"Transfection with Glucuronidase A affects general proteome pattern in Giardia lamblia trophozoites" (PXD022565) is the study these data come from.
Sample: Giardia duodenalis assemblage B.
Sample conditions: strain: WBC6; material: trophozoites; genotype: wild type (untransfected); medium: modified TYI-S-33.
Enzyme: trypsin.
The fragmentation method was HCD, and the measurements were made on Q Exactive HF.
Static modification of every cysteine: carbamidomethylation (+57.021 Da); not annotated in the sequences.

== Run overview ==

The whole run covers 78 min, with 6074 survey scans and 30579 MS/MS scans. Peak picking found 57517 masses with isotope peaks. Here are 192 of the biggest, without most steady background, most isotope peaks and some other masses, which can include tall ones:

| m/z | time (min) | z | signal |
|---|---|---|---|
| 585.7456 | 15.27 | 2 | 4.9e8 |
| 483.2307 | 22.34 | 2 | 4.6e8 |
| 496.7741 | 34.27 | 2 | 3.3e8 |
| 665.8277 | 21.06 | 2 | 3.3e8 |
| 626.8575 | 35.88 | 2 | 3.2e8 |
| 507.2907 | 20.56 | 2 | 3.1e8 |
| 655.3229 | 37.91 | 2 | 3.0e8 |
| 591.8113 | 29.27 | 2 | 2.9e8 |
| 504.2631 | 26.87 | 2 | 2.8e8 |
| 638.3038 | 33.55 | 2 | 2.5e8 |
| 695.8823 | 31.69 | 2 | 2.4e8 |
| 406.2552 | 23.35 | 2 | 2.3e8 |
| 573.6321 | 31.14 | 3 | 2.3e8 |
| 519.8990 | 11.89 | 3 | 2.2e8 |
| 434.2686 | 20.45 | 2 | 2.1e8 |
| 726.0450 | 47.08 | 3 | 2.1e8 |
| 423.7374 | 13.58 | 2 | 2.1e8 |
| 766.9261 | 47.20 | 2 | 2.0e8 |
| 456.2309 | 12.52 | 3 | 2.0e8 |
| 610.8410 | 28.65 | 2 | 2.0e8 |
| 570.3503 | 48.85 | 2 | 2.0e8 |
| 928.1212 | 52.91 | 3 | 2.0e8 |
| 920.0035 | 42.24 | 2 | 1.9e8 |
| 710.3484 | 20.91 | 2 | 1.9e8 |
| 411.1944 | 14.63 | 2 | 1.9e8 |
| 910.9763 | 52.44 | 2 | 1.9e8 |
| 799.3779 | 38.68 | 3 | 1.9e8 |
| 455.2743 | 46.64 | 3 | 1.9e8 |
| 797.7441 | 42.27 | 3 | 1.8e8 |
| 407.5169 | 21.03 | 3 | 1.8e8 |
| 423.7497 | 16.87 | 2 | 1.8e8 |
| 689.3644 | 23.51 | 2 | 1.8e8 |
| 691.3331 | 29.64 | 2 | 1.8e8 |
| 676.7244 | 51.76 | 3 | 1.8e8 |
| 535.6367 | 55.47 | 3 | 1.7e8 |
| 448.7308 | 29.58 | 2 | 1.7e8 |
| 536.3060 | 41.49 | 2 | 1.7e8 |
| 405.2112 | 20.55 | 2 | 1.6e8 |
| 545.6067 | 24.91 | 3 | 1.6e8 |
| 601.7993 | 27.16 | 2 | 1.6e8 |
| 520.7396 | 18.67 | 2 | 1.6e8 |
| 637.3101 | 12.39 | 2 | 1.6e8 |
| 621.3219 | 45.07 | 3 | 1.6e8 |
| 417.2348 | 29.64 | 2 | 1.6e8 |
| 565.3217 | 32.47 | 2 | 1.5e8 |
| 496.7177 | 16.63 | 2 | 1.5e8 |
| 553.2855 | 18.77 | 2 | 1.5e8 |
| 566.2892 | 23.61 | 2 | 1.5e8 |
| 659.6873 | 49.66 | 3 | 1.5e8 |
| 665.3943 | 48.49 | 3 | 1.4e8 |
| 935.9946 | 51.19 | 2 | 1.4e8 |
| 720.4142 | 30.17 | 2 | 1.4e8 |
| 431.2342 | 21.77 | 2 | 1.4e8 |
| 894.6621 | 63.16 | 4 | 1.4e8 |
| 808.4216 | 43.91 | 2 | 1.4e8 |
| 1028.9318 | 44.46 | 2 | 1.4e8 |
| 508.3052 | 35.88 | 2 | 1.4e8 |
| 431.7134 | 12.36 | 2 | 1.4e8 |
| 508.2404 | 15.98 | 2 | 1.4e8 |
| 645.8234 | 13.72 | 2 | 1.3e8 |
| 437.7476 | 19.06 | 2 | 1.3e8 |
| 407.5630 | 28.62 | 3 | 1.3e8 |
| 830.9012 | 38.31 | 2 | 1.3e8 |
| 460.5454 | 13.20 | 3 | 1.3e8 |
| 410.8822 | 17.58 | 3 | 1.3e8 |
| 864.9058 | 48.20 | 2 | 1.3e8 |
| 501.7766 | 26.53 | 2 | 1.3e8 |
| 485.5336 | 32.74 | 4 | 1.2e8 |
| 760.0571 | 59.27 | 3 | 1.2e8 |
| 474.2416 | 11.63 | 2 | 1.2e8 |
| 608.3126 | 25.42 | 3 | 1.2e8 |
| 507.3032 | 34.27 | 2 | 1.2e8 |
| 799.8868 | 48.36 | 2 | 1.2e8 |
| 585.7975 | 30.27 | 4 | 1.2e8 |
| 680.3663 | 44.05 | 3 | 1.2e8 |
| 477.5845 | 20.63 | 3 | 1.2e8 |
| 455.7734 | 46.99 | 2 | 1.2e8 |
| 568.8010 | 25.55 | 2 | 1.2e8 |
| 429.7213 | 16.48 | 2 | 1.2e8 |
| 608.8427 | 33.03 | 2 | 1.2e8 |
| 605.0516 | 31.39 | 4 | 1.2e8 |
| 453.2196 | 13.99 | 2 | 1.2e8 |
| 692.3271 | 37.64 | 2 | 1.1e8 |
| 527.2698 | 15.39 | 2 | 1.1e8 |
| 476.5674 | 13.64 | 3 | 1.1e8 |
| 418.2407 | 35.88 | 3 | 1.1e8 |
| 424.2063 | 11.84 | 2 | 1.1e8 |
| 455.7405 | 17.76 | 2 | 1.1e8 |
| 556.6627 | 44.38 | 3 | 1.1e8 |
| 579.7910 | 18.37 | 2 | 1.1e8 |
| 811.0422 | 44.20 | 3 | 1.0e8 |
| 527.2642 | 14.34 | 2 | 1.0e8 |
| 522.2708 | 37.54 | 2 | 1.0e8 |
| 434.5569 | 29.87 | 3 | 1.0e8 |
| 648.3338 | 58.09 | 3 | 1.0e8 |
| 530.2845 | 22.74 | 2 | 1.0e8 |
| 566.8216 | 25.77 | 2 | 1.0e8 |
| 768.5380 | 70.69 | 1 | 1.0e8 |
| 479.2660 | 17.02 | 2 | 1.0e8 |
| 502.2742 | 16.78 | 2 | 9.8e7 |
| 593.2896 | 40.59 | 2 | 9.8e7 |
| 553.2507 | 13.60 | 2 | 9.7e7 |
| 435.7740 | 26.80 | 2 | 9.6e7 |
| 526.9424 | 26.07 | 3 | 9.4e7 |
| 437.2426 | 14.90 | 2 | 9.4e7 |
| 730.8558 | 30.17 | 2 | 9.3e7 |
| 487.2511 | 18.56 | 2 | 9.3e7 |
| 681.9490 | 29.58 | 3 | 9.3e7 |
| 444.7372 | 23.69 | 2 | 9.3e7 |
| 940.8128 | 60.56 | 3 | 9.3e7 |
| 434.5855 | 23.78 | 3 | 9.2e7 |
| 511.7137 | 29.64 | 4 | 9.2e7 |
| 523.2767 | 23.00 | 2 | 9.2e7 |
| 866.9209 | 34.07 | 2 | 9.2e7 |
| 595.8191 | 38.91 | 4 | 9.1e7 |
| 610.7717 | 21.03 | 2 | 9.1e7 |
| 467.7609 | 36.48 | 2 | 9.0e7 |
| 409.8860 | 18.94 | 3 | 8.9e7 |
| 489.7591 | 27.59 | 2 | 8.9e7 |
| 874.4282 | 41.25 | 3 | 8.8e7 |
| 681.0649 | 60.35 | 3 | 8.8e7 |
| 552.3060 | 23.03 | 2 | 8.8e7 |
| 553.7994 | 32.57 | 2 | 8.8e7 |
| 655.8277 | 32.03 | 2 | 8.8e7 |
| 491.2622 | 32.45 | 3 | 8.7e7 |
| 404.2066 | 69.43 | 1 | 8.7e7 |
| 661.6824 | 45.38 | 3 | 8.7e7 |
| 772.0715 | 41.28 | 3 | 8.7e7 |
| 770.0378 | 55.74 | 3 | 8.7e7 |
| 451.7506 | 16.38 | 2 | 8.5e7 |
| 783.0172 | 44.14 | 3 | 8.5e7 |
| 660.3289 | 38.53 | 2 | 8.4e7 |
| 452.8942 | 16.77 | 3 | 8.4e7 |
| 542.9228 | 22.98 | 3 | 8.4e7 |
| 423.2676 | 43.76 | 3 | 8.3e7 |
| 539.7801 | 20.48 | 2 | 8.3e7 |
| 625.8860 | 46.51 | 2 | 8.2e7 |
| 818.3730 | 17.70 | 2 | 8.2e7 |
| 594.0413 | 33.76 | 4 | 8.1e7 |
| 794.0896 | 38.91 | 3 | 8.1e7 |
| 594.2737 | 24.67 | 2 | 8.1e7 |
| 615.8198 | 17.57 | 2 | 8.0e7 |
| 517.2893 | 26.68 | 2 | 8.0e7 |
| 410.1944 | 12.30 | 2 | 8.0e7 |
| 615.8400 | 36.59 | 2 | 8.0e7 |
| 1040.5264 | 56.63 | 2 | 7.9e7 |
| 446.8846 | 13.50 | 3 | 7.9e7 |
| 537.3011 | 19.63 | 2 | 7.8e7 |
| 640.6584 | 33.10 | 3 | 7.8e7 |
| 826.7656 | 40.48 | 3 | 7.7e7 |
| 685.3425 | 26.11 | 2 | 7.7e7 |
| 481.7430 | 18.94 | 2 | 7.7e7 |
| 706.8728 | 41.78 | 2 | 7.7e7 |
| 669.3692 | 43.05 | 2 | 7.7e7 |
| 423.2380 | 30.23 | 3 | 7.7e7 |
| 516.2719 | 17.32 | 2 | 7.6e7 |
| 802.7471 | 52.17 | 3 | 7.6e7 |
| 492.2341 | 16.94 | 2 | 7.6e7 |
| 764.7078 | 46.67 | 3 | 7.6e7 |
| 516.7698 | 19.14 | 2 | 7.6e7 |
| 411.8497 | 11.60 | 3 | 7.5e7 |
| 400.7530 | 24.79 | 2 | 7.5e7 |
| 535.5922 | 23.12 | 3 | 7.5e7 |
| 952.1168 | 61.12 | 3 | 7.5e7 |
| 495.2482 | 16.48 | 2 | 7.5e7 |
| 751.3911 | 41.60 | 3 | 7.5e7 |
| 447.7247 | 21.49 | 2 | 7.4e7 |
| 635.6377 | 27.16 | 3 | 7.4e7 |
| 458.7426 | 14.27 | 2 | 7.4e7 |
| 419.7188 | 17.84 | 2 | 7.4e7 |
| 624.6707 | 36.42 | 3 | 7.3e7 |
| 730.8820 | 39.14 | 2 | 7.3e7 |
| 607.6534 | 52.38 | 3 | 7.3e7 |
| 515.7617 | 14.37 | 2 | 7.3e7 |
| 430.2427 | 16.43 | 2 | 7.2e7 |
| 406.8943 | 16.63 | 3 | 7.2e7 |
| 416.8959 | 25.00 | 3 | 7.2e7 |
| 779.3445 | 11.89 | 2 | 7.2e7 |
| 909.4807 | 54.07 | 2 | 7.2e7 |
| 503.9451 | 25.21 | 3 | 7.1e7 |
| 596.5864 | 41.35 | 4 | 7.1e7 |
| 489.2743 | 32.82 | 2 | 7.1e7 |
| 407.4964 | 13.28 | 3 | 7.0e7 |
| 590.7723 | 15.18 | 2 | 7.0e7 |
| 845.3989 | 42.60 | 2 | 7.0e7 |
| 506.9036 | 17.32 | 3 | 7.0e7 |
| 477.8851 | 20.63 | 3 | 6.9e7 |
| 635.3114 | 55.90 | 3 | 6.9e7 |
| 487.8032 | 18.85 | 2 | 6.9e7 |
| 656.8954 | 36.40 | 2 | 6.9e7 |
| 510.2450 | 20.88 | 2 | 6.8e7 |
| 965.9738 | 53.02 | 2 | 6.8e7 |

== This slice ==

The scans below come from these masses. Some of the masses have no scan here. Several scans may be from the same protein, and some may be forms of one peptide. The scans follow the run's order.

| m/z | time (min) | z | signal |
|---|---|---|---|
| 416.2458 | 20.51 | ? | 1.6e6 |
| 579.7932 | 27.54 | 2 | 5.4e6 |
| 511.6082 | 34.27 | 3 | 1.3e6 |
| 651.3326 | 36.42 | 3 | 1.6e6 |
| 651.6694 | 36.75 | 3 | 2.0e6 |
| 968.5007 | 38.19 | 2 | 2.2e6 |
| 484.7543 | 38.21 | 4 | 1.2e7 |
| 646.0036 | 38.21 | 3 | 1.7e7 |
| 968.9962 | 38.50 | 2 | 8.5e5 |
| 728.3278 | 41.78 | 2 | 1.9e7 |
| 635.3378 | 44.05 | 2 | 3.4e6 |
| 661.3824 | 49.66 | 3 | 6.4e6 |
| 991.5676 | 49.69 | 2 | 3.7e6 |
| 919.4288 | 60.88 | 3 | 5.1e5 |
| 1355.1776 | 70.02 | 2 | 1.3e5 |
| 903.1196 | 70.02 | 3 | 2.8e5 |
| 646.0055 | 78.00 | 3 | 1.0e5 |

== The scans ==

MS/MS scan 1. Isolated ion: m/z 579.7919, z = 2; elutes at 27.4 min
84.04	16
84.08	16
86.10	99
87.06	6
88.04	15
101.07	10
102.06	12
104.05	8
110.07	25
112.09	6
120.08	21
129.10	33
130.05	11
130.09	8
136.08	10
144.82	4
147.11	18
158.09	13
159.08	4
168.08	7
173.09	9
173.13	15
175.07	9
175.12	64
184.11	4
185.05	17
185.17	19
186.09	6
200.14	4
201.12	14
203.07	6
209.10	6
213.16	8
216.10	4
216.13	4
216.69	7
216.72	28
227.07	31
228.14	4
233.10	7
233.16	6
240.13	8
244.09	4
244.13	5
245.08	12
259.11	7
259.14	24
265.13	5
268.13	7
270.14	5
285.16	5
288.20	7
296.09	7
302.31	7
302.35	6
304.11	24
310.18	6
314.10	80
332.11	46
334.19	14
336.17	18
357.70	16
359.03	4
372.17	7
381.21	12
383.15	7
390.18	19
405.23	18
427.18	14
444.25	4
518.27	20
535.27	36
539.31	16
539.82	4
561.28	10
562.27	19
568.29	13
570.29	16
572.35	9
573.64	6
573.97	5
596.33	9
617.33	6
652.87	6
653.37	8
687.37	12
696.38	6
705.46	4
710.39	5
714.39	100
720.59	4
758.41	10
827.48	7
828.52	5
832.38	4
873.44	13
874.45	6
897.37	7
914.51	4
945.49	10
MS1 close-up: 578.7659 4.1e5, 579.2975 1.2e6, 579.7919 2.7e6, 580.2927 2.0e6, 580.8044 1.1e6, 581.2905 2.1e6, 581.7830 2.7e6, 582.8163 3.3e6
What it could be:
#1 (ac)-SDSLPVHAYK 99%
Peak identities:
imm(K-NH3): 84.08
imm(L/I): 86.10
imm(D): 88.04
a1: 102.06
imm(H): 110.07
y1-H2O: 129.10
b1: 130.05
y1-NH3: 130.09
imm(Y): 136.08
y1: 147.11
int SL-CO: 173.13
int DS-CO: 175.07
int DS-H2O: 185.05
int SL: 201.12
int DS: 203.07
int HA: 209.10
b2-H2O: 227.07
b2: 245.08
y2: 310.18
b3-H2O: 314.10
b3: 332.11
int PVH: 334.19
y6++: 357.70
int HAY: 372.17
y3: 381.21
int PVHA: 405.23
b4-H2O: 427.18
y4: 518.27
int PVHAY: 568.29
y5: 617.33
y6: 714.39
y7: 827.48
y8: 914.51

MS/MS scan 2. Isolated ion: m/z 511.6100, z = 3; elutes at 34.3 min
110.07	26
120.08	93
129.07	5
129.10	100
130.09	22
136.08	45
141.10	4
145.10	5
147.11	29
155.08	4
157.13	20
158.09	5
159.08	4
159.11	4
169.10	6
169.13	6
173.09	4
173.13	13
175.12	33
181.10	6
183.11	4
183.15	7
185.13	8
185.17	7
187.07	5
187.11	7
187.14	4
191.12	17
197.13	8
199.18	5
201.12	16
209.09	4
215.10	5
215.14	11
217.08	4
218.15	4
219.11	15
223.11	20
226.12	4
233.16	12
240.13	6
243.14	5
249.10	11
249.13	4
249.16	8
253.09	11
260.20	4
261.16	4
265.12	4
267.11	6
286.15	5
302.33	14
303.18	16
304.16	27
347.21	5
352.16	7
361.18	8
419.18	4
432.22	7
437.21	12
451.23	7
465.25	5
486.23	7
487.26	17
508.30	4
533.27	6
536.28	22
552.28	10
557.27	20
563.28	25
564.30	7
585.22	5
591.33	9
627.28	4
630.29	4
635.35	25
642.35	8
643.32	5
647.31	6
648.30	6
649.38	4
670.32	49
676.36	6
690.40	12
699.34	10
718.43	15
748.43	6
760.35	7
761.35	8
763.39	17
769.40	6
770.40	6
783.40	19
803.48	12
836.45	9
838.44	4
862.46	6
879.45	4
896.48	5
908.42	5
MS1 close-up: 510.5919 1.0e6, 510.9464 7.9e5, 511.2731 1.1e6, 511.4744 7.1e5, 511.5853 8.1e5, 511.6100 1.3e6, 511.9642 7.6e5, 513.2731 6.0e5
What it could be:
#1 RVDDAIVSLSEATR via the M+1 peak 99%
Peak identities:
b2-NH3++: 120.08
y1-NH3: 158.09
y1: 175.12
y3: 347.21
b4: 486.23
b5: 557.27
y5: 563.28
y6: 676.36
y7: 763.39
b8-H2O: 838.44
y8: 862.46

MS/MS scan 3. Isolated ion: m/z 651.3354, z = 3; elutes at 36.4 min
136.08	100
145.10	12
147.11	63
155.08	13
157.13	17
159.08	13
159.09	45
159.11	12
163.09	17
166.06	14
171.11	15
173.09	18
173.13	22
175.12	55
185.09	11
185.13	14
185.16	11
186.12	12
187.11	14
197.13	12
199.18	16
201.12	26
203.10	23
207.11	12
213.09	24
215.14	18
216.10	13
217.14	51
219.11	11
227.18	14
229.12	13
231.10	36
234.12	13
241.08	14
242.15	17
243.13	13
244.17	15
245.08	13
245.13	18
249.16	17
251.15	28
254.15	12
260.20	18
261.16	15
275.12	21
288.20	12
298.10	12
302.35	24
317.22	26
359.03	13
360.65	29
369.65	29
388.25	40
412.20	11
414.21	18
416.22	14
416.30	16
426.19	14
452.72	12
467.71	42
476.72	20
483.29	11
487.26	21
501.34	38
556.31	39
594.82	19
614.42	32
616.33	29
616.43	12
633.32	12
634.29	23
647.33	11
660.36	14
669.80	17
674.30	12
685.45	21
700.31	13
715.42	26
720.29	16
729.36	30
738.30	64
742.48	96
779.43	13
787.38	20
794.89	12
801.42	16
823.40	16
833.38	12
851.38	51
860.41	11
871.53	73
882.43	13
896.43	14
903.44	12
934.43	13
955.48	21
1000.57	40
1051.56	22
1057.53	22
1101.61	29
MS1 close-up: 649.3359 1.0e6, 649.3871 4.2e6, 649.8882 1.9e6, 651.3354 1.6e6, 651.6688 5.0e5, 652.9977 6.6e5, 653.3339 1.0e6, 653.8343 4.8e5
What it could be:
#1 HHM(ox)ASTGLTEEGALLAGIK 99%
Peak identities:
y1: 147.11
y3++: 159.11
int GAL: 242.15
y2: 260.20
b2: 275.12
y3: 317.22
b7-H2O++: 360.65
b7++: 369.65
y4: 388.25
b8++: 426.19
b9-H2O++: 467.71
b9++: 476.72
y5: 501.34
y6: 614.42
b13++: 669.80
b7-CH4SO: 674.30
y7: 685.45
b7-H2O: 720.29
b7: 738.30
y8: 742.48
b8-CH4SO: 787.38
b8-H2O: 833.38
b8: 851.38
y9: 871.53
b18++: 903.44
b9-H2O: 934.43
y10: 1000.57
y11: 1101.61

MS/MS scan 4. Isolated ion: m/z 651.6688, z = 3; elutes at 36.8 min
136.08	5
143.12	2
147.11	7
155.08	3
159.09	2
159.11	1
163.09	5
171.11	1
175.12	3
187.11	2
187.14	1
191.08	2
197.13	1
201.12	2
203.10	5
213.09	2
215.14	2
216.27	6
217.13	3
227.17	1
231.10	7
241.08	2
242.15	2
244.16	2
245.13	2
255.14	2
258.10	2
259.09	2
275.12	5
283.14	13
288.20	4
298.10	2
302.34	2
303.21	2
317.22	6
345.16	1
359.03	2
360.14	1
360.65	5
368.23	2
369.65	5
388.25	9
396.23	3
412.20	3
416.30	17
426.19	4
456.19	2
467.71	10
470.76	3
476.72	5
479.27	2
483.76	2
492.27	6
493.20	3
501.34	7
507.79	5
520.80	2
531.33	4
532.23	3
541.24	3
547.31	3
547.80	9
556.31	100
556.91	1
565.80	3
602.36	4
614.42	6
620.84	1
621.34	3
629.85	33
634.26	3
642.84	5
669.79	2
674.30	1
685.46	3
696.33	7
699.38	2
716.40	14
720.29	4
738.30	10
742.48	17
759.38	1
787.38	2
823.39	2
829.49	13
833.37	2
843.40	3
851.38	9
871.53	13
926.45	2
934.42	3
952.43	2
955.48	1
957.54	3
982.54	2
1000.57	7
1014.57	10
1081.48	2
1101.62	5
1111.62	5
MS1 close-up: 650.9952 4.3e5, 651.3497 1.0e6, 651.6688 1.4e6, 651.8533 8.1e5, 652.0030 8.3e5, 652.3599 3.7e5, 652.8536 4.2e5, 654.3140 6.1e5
What it could be:
#1 HHM(ox)ASTGLTEEGALLAGIK via the M+1 peak 99%
Peak identities:
y1: 147.11
y3++: 159.11
int GAL: 242.15
b2: 275.12
y3: 317.22
int TEE: 360.14
b7-H2O++: 360.65
b7++: 369.65
y4: 388.25
b8++: 426.19
b9-H2O++: 467.71
b9++: 476.72
y10-NH3++: 492.27
b4: 493.20
y5: 501.34
b10-H2O++: 532.23
b10++: 541.24
y6: 614.42
b12++: 634.26
b13++: 669.79
b7-CH4SO: 674.30
y7: 685.46
b7-H2O: 720.29
b7: 738.30
y8: 742.48
b8-CH4SO: 787.38
a8: 823.39
b8-H2O: 833.37
b8: 851.38
y9: 871.53
b9-H2O: 934.42
b9: 952.43
y10: 1000.57
b10: 1081.48
y11: 1101.62

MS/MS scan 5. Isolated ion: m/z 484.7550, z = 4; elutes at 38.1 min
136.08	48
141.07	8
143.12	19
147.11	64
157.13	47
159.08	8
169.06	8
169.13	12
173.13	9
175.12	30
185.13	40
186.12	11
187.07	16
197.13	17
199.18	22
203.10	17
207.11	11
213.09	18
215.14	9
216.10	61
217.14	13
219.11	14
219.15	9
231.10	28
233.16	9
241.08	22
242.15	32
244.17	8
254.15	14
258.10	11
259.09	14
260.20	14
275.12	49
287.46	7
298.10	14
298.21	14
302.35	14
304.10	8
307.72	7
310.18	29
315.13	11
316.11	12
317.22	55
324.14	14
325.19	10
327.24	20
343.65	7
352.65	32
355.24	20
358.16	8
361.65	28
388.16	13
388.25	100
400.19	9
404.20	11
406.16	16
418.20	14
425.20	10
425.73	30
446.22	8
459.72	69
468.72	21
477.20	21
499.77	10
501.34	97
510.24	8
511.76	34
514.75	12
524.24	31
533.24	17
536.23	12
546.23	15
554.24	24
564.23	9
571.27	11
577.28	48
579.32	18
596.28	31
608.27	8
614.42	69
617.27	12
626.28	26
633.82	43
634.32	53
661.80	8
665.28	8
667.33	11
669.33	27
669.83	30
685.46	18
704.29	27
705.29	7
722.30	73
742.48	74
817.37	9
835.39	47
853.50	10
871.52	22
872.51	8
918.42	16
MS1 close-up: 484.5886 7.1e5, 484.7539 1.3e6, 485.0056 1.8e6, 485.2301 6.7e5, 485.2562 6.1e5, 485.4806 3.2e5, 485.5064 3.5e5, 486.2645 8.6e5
Relative to scan 3, this peptide measures about 15.99 Da lighter. Shared peaks include scan 3's y2, y3, y4, y5, y6, y7, y8 and y9. Shifted by that mass, divided by the ion's charge: scan 3's b7 to 722.30, b7++ to 361.65, b8 to 835.39, b8++ to 418.20, b9++ to 468.72.
What it could be:
#1 HHMASTGLTEEGALLAGIK 99%
Peak identities:
int AS-H2O: 141.07
y1: 147.11
int AL-CO: 157.13
int AS: 159.08
int EG-H2O: 169.06
int AL: 185.13
int EG: 187.07
int LT-H2O: 197.13
int TE-CO: 203.10
int TE-H2O: 213.09
int LT: 215.14
int TE: 231.10
int EE-H2O: 241.08
int GAL: 242.15
int EE: 259.09
y2: 260.20
b2: 275.12
int EEG-H2O: 298.10
int ALL: 298.21
y6++: 307.72
int EEG: 316.11
y3: 317.22
b6-H2O++: 324.14
b7-H2O++: 352.65
int GALL: 355.24
b7++: 361.65
b3-H2O: 388.16
y4: 388.25
b3: 406.16
b8++: 418.20
b9-H2O++: 459.72
b9++: 468.72
b4: 477.20
y5: 501.34
b10-H2O++: 524.24
b10++: 533.24
b5-H2O: 546.23
b5: 564.23
y6: 614.42
b12-H2O++: 617.27
b12++: 626.28
b13++: 661.80
b6: 665.28
y7: 685.46
b7-H2O: 704.29
b7: 722.30
y8: 742.48
b8-H2O: 817.37
b8: 835.39
y9-H2O: 853.50
y9: 871.52
b9-H2O: 918.42

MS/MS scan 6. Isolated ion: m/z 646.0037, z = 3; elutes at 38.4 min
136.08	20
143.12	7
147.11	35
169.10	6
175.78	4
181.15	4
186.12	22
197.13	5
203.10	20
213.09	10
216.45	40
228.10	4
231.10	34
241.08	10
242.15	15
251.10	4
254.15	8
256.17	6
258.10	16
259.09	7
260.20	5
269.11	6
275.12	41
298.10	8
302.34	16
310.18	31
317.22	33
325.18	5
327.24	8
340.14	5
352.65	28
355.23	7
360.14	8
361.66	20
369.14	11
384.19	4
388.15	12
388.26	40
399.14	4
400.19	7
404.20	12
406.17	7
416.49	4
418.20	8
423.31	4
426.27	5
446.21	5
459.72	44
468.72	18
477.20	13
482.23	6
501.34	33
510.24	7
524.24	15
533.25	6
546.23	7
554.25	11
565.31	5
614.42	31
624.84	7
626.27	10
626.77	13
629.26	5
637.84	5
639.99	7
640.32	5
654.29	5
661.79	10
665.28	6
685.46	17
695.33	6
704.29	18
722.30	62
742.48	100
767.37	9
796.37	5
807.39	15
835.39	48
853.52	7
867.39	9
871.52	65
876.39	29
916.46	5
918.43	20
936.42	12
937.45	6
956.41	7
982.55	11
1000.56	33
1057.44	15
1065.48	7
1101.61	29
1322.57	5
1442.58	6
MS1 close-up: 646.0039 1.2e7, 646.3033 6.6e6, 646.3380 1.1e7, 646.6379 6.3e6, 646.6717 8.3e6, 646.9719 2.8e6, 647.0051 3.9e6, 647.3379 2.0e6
Same neutral mass as scan 5, in a different charge state and at about the same time. Shared peaks include scan 5's y2, y3, y4, y5, y6, y7, y8 and y9.
What it could be:
#1 HHMASTGLTEEGALLAGIK 99%
Peak identities:
y1: 147.11
int TE-CO: 203.10
int TE-H2O: 213.09
int TE: 231.10
int EE-H2O: 241.08
int GAL: 242.15
int EE: 259.09
y2: 260.20
int HM: 269.11
b2: 275.12
y3: 317.22
int HMA: 340.14
b7-H2O++: 352.65
int GALL: 355.23
int TEE: 360.14
b7++: 361.66
b3-H2O: 388.15
y4: 388.26
b3: 406.17
b8++: 418.20
b9-H2O++: 459.72
b9++: 468.72
b4: 477.20
y5: 501.34
b10-H2O++: 524.24
b10++: 533.25
b5-H2O: 546.23
y6: 614.42
b12++: 626.27
b12++ iso1: 626.77
prec-H2O+++: 639.99
prec-NH3+++: 640.32
b13++: 661.79
b6: 665.28
y7: 685.46
b7-H2O: 704.29
b7: 722.30
y8: 742.48
a8: 807.39
b8: 835.39
y9-H2O: 853.52
y9: 871.52
b9-H2O: 918.43
b9: 936.42
y10-H2O: 982.55
y10: 1000.56
b10: 1065.48
y11: 1101.61
b13: 1322.57

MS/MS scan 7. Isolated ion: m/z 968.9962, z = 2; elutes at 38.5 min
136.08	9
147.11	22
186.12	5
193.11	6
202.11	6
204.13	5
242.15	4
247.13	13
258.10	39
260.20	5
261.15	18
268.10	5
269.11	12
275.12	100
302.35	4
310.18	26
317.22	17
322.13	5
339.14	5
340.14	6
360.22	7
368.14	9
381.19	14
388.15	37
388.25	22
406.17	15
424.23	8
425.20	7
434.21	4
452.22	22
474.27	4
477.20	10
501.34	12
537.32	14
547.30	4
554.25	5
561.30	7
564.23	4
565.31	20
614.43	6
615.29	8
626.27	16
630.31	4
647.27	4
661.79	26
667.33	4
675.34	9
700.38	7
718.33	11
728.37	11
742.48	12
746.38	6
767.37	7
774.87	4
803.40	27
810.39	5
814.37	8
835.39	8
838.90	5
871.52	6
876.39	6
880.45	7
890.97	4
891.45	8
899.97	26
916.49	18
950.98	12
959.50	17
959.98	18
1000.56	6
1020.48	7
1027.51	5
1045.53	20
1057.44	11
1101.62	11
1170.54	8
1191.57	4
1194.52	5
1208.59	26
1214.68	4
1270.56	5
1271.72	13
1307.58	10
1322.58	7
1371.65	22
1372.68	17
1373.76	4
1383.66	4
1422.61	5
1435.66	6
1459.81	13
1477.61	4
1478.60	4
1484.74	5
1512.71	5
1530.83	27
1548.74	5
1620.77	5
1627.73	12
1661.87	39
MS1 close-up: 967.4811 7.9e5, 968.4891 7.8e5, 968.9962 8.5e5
What it could be:
#1 HHMASTGLTEEGALLAGIK via the M+1 peak 90%
Peak identities:
y1: 147.11
int GAL: 242.15
a2: 247.13
y2: 260.20
int HM: 269.11
b2: 275.12
y3: 317.22
int HMA: 340.14
b3-H2O: 388.15
y4: 388.25
b3: 406.17
b4: 477.20
y5: 501.34
b5: 564.23
y6: 614.43
b12++: 626.27
b6-H2O: 647.27
b13++: 661.79
b14++: 718.33
y8: 742.48
b15++: 774.87
b16++: 810.39
b8: 835.39
b17++: 838.90
y9: 871.52
y18-H2O++: 890.97
y18-NH3++: 891.45
y18++: 899.97
prec-H2O++: 959.50
prec-NH3++: 959.98
y10: 1000.56
y11: 1101.62
b11: 1194.52
y12: 1214.68
y13: 1271.72
b13: 1322.58
b14: 1435.66
y15: 1459.81
y16: 1530.83
b15: 1548.74
y17: 1661.87

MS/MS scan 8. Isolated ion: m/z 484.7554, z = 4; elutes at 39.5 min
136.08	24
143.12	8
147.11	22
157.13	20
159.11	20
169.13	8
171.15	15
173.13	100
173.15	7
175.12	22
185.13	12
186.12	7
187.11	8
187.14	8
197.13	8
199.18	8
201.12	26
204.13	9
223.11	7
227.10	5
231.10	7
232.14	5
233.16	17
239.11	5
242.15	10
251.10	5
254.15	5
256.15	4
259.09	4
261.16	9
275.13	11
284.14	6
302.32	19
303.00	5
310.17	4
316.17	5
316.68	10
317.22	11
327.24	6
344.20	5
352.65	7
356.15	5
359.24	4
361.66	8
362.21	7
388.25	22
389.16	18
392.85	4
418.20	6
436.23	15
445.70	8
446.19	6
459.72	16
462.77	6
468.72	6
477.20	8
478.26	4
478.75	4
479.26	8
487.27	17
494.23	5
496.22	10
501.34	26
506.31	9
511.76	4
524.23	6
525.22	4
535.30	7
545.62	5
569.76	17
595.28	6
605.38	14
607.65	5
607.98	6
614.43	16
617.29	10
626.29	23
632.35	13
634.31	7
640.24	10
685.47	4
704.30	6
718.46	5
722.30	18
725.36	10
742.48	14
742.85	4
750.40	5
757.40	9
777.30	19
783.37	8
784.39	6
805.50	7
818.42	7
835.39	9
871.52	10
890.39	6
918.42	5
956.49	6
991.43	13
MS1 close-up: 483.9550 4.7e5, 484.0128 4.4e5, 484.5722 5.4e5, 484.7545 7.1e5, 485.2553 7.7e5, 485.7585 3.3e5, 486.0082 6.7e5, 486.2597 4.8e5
Same precursor as scan 5. Recurring here: that scan's y1, y3, y4, y5, y6, y7, y8 and y9.
What it could be:
#1 HHMASTGLTEEGALLAGIK 98%
Peak identities:
y1: 147.11
y3++: 159.11
b4++: 239.11
int GAL: 242.15
b2: 275.13
y3: 317.22
b7-H2O++: 352.65
b7++: 361.66
y4: 388.25
b8++: 418.20
b9-H2O++: 459.72
b9++: 468.72
b4: 477.20
y5: 501.34
b10-H2O++: 524.23
y6: 614.43
y7: 685.47
b7-H2O: 704.30
b7: 722.30
y8: 742.48
b8: 835.39
y9: 871.52
b9-H2O: 918.42

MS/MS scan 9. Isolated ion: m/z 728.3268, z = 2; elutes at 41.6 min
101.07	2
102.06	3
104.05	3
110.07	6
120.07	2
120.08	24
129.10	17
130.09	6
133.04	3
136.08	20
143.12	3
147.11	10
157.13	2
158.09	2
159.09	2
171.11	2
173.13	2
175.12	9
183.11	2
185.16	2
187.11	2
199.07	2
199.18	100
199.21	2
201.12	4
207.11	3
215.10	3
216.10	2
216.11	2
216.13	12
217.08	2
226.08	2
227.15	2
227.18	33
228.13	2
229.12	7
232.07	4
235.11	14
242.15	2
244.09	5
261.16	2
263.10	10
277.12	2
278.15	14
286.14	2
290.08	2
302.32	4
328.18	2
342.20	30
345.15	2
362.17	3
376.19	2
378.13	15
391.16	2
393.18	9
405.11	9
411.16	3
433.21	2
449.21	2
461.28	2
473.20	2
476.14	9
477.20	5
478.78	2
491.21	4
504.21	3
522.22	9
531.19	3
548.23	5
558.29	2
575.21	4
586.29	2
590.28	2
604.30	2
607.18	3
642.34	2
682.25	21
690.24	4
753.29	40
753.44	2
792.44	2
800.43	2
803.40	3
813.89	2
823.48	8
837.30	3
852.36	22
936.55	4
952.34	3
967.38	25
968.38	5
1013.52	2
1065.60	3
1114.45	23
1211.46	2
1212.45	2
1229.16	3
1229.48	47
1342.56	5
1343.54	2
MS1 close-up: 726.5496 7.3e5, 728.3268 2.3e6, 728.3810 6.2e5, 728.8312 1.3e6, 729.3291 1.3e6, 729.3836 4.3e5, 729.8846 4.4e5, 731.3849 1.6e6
What it could be:
#1 LLDFDVACEDMK 99%
Peak identities:
imm(E): 102.06
imm(M): 104.05
imm(F): 120.08
y1-H2O: 129.10
y1-NH3: 130.09
imm(C(cam)): 133.04
int VA-CO: 143.12
y1: 147.11
int VA: 171.11
int DV-CO: 187.11
a2: 199.18
int LD-CO: 201.12
int DV: 215.10
b2: 227.18
int LD: 229.12
int AC: 232.07
int DF-CO: 235.11
int DF: 263.10
y2: 278.15
int DVA: 286.14
int CE: 290.08
b3: 342.20
int FDV: 362.17
int LDF: 376.19
int DFD: 378.13
y3: 393.18
int CED: 405.11
int FDVA: 433.21
int ACED: 476.14
int DFDV: 477.20
int LDFD: 491.21
y4-H2O: 504.21
y4: 522.22
b5-H2O: 586.29
b5: 604.30
y5: 682.25
y6: 753.29
y7: 852.36
y8: 967.38
y9: 1114.45
y10-NH3: 1212.45
y10: 1229.48
y11: 1342.56

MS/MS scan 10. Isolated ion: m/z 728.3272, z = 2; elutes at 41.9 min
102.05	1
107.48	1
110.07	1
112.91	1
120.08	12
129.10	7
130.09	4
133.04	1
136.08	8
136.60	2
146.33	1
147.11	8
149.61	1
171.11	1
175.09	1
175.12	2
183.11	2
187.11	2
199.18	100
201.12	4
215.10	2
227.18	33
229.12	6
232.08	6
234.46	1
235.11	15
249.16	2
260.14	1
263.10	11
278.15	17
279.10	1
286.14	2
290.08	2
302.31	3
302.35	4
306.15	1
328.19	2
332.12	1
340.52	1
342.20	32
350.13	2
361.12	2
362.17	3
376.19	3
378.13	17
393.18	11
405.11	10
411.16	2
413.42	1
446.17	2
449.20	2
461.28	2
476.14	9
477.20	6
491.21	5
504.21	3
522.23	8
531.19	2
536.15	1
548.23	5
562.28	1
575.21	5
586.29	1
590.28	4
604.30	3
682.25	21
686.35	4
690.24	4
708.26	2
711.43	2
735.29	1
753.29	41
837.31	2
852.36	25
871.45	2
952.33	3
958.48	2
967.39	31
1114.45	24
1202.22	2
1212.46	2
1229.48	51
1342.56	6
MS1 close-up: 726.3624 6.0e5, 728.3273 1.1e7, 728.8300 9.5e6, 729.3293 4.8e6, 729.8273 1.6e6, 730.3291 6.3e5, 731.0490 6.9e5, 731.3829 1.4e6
The same precursor as scan 9 and at about the same time. The peaks in common include scan 9's y4, y5, y6, y7, y8, y9, y10 and y11.
What it could be:
#1 LLDFDVACEDMK 99%
Peak identities:
imm(E): 102.05
imm(F): 120.08
y1-H2O: 129.10
y1-NH3: 130.09
imm(C(cam)): 133.04
y1: 147.11
int VA: 171.11
int DV-CO: 187.11
a2: 199.18
int LD-CO: 201.12
int DV: 215.10
b2: 227.18
int LD: 229.12
int AC: 232.08
int DF-CO: 235.11
y2-H2O: 260.14
int DF: 263.10
y2: 278.15
int DVA: 286.14
int CE: 290.08
b3: 342.20
int ACE: 361.12
int FDV: 362.17
int LDF: 376.19
int DFD: 378.13
y3: 393.18
int CED: 405.11
int ACED: 476.14
int DFDV: 477.20
int LDFD: 491.21
y4-H2O: 504.21
y4: 522.23
int CEDM: 536.15
b5-H2O: 586.29
b5: 604.30
y5: 682.25
y6: 753.29
y7: 852.36
y8: 967.39
y9: 1114.45
y10-NH3: 1212.46
y10: 1229.48
y11: 1342.56

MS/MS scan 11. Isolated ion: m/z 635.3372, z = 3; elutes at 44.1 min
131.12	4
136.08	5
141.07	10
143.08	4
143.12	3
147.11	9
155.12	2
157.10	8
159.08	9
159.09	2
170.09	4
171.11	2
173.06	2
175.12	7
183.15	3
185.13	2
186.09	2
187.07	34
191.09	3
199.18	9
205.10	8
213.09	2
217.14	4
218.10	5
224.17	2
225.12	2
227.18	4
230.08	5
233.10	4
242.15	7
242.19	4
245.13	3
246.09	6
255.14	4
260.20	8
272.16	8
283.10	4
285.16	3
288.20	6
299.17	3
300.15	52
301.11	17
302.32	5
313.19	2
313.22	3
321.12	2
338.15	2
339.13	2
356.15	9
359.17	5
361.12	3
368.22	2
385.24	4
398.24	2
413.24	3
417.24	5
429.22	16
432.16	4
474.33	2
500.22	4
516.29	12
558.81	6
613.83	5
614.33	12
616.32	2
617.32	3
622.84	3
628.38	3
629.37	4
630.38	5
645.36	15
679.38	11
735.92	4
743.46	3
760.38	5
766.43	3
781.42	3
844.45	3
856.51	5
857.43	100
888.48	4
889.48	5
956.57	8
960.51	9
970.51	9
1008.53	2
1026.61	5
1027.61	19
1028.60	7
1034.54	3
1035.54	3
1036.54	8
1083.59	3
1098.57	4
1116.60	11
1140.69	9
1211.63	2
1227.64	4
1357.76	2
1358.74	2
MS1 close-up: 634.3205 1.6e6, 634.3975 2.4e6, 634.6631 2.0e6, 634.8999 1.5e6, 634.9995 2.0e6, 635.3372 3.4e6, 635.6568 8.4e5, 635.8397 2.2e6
What it could be:
#1 ADNMIIQGVGHYETILK via the M+2 peak 99%
Peak identities:
imm(Y): 136.08
y1: 147.11
a2: 159.08
b2: 187.07
y2-H2O: 242.19
y2: 260.20
b3-H2O: 283.10
int QGV: 285.16
int IQG: 299.17
b3: 301.11
int DNM: 361.12
int IQGV: 398.24
b4: 432.16
y4: 474.33
y10++: 558.81
y11-H2O++: 613.83
y11-NH3++: 614.33
y11++: 622.84
y12++: 679.38
y13++: 735.92
y6: 766.43
y8: 960.51
y10: 1116.60
y11-NH3: 1227.64
y12: 1357.76

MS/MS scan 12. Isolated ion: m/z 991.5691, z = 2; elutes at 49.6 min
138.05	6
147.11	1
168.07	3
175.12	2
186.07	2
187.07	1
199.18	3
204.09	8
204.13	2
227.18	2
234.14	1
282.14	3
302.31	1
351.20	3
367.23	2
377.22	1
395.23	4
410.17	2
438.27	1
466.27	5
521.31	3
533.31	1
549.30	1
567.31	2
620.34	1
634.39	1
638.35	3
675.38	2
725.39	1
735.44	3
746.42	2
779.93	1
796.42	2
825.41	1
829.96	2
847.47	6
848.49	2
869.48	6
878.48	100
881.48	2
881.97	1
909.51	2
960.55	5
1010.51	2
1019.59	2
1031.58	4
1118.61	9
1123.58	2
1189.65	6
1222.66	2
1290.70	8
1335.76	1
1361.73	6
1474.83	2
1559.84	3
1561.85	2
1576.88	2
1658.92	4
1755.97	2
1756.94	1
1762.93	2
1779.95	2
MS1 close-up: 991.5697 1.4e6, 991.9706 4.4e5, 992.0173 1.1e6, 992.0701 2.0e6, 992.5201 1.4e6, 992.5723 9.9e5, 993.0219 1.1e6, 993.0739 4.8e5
What it could be:
#1 LIPPSLATASAITASQLATR 99%
Peak identities:
y1: 175.12
a2: 199.18
b2: 227.18
int PPS: 282.14
int IPPS: 395.23
int PPSLA: 466.27
int PPSLAT: 567.31
y6: 675.38
y7: 746.42
y17++: 829.96
y8: 847.47
y18-H2O++: 869.48
y18++: 878.48
y9: 960.55
y10: 1031.58
y11: 1118.61
y12: 1189.65
y13: 1290.70
y14: 1361.73
y15: 1474.83
y16: 1561.85
y17: 1658.92
y18: 1755.97

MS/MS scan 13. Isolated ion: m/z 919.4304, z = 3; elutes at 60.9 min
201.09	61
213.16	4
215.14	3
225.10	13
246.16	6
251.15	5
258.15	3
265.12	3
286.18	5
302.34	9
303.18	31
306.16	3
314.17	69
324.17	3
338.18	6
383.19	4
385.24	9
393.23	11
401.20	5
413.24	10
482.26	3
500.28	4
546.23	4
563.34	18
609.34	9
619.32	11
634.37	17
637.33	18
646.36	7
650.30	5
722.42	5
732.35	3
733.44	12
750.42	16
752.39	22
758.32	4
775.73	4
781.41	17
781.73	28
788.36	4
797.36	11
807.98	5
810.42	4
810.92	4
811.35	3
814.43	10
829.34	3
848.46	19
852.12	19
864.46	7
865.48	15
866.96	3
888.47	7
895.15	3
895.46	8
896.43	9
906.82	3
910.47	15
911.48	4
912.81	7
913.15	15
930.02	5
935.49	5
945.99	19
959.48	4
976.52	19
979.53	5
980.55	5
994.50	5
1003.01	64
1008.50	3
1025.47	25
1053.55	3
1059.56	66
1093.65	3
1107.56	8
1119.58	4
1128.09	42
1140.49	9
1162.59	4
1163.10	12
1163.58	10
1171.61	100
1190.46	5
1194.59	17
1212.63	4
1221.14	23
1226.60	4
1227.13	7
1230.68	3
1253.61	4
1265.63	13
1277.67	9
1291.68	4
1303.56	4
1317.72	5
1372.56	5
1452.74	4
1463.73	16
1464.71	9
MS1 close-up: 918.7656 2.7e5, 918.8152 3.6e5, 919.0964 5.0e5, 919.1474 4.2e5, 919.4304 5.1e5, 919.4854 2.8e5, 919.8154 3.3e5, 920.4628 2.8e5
What it could be:
#1 YGSYTWACSNISVASMQDVAGLFAR via the M+2 peak 90%
Peak identities:
y2: 246.16
y3: 393.23
y5: 563.34
y6: 634.37
y7: 733.44
b6: 758.32
b7-H2O: 811.35
b7: 829.34
y8: 848.46
y9-NH3: 959.48
y9: 976.52
y10: 1107.56
b10: 1190.46
y11: 1194.59
y12: 1265.63
b11: 1303.56
b12-H2O: 1372.56

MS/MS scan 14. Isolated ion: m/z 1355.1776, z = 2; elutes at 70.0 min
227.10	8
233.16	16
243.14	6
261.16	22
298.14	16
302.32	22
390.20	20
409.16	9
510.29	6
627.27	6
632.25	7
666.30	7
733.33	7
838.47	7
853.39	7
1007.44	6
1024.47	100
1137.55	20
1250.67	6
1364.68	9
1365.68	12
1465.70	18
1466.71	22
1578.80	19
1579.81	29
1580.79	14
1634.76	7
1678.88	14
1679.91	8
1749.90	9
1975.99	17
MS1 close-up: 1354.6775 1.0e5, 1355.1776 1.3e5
What it could be:
#1 FLEIDDPEAVLTN(deam)LLPNFSCIMR via the M+1 peak 90%
Source protein: Ubiquitin fusion degradation protein 1 (QR46_0347, A0A132NZZ1)
Peak identities:
int PE: 227.10
a2: 233.16
b2: 261.16
int PEA: 298.14
b3: 390.20
int PEAVL: 510.29
y5: 666.30
b6: 733.33
y8-NH3: 1007.44
y8: 1024.47
y9: 1137.55
y11: 1365.68
y12: 1466.71
y13: 1579.81
y14: 1678.88
y15: 1749.90
y17: 1975.99

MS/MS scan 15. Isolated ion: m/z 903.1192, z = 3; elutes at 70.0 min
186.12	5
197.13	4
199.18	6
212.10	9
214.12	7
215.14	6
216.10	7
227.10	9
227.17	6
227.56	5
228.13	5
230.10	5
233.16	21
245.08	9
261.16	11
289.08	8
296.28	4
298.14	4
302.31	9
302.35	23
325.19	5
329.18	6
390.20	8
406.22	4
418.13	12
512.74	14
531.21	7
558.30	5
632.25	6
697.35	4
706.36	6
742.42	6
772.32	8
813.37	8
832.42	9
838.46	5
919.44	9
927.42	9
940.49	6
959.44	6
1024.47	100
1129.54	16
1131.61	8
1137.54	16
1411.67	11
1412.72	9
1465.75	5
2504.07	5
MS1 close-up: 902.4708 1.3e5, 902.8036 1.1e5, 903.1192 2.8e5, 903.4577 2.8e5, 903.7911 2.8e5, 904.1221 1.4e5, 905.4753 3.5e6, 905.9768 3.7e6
What it could be:
#1 FLEIDDPEAVLTNLLPNFSCIMR 90%
Source protein: Ubiquitin fusion degradation protein 1 (QR46_0347, A0A132NZZ1)
Peak identities:
int LT-H2O: 197.13
int LL-CO: 199.18
int PN: 212.10
int LT: 215.14
int TN: 216.10
int PE: 227.10
int LL: 227.17
int NL: 228.13
a2: 233.16
b2: 261.16
int PEA: 298.14
int LPN: 325.19
int LTN: 329.18
b3: 390.20
y8++: 512.74
y6: 813.37
y7: 927.42
b8: 959.44
y8: 1024.47
b10: 1129.54
y9: 1137.54
y12: 1465.75

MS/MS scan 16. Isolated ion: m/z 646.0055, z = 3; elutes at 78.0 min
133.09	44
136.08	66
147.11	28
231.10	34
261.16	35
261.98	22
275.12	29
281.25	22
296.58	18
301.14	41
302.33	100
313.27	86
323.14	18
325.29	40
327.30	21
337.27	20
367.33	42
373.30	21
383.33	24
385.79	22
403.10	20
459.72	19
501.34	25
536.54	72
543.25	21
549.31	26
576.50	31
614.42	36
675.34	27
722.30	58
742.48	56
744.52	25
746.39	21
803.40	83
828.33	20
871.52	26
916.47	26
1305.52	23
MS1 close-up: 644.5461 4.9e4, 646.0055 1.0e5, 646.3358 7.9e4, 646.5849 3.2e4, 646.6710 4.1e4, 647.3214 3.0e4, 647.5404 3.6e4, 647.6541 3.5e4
The same neutral mass as scan 8, in a different charge state, but 38 min later. Recurring here: scan 8's b2, b7, y1, y5, y6, y8 and y9.
What it could be:
#1 HHMASTGLTEEGALLAGIK 90%
Peak identities:
y1: 147.11
b2: 275.12
b9-H2O++: 459.72
y5: 501.34
y6: 614.42
b7: 722.30
y8: 742.48
y9: 871.52

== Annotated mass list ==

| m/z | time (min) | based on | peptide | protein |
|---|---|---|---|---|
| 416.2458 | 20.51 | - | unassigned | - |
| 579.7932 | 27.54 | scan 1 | (ac)-SDSLPVHAYK | - |
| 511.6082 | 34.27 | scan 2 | RVDDAIVSLSEATR via the M+1 peak | - |
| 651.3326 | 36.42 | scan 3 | HHM(ox)ASTGLTEEGALLAGIK | - |
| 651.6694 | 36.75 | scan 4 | HHM(ox)ASTGLTEEGALLAGIK via the M+1 peak | - |
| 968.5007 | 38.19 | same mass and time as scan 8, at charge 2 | HHMASTGLTEEGALLAGIK | - |
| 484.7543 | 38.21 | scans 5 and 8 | HHMASTGLTEEGALLAGIK | - |
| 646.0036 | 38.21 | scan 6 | HHMASTGLTEEGALLAGIK | - |
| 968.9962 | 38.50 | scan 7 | HHMASTGLTEEGALLAGIK via the M+1 peak | - |
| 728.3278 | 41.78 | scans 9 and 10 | LLDFDVACEDMK | - |
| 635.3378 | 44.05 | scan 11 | ADNMIIQGVGHYETILK via the M+2 peak | - |
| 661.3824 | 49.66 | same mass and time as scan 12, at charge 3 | LIPPSLATASAITASQLATR | - |
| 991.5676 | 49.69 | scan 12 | LIPPSLATASAITASQLATR | - |
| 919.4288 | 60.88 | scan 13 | YGSYTWACSNISVASMQDVAGLFAR via the M+2 peak | - |
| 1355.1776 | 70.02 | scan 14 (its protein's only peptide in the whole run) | FLEIDDPEAVLTN(deam)LLPNFSCIMR via the M+1 peak | Ubiquitin fusion degradation protein 1 (A0A132NZZ1) (rests on one peptide) |
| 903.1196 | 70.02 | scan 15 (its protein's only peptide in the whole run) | FLEIDDPEAVLTNLLPNFSCIMR | Ubiquitin fusion degradation protein 1 (A0A132NZZ1) (rests on one peptide) |
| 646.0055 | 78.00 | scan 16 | HHMASTGLTEEGALLAGIK | - |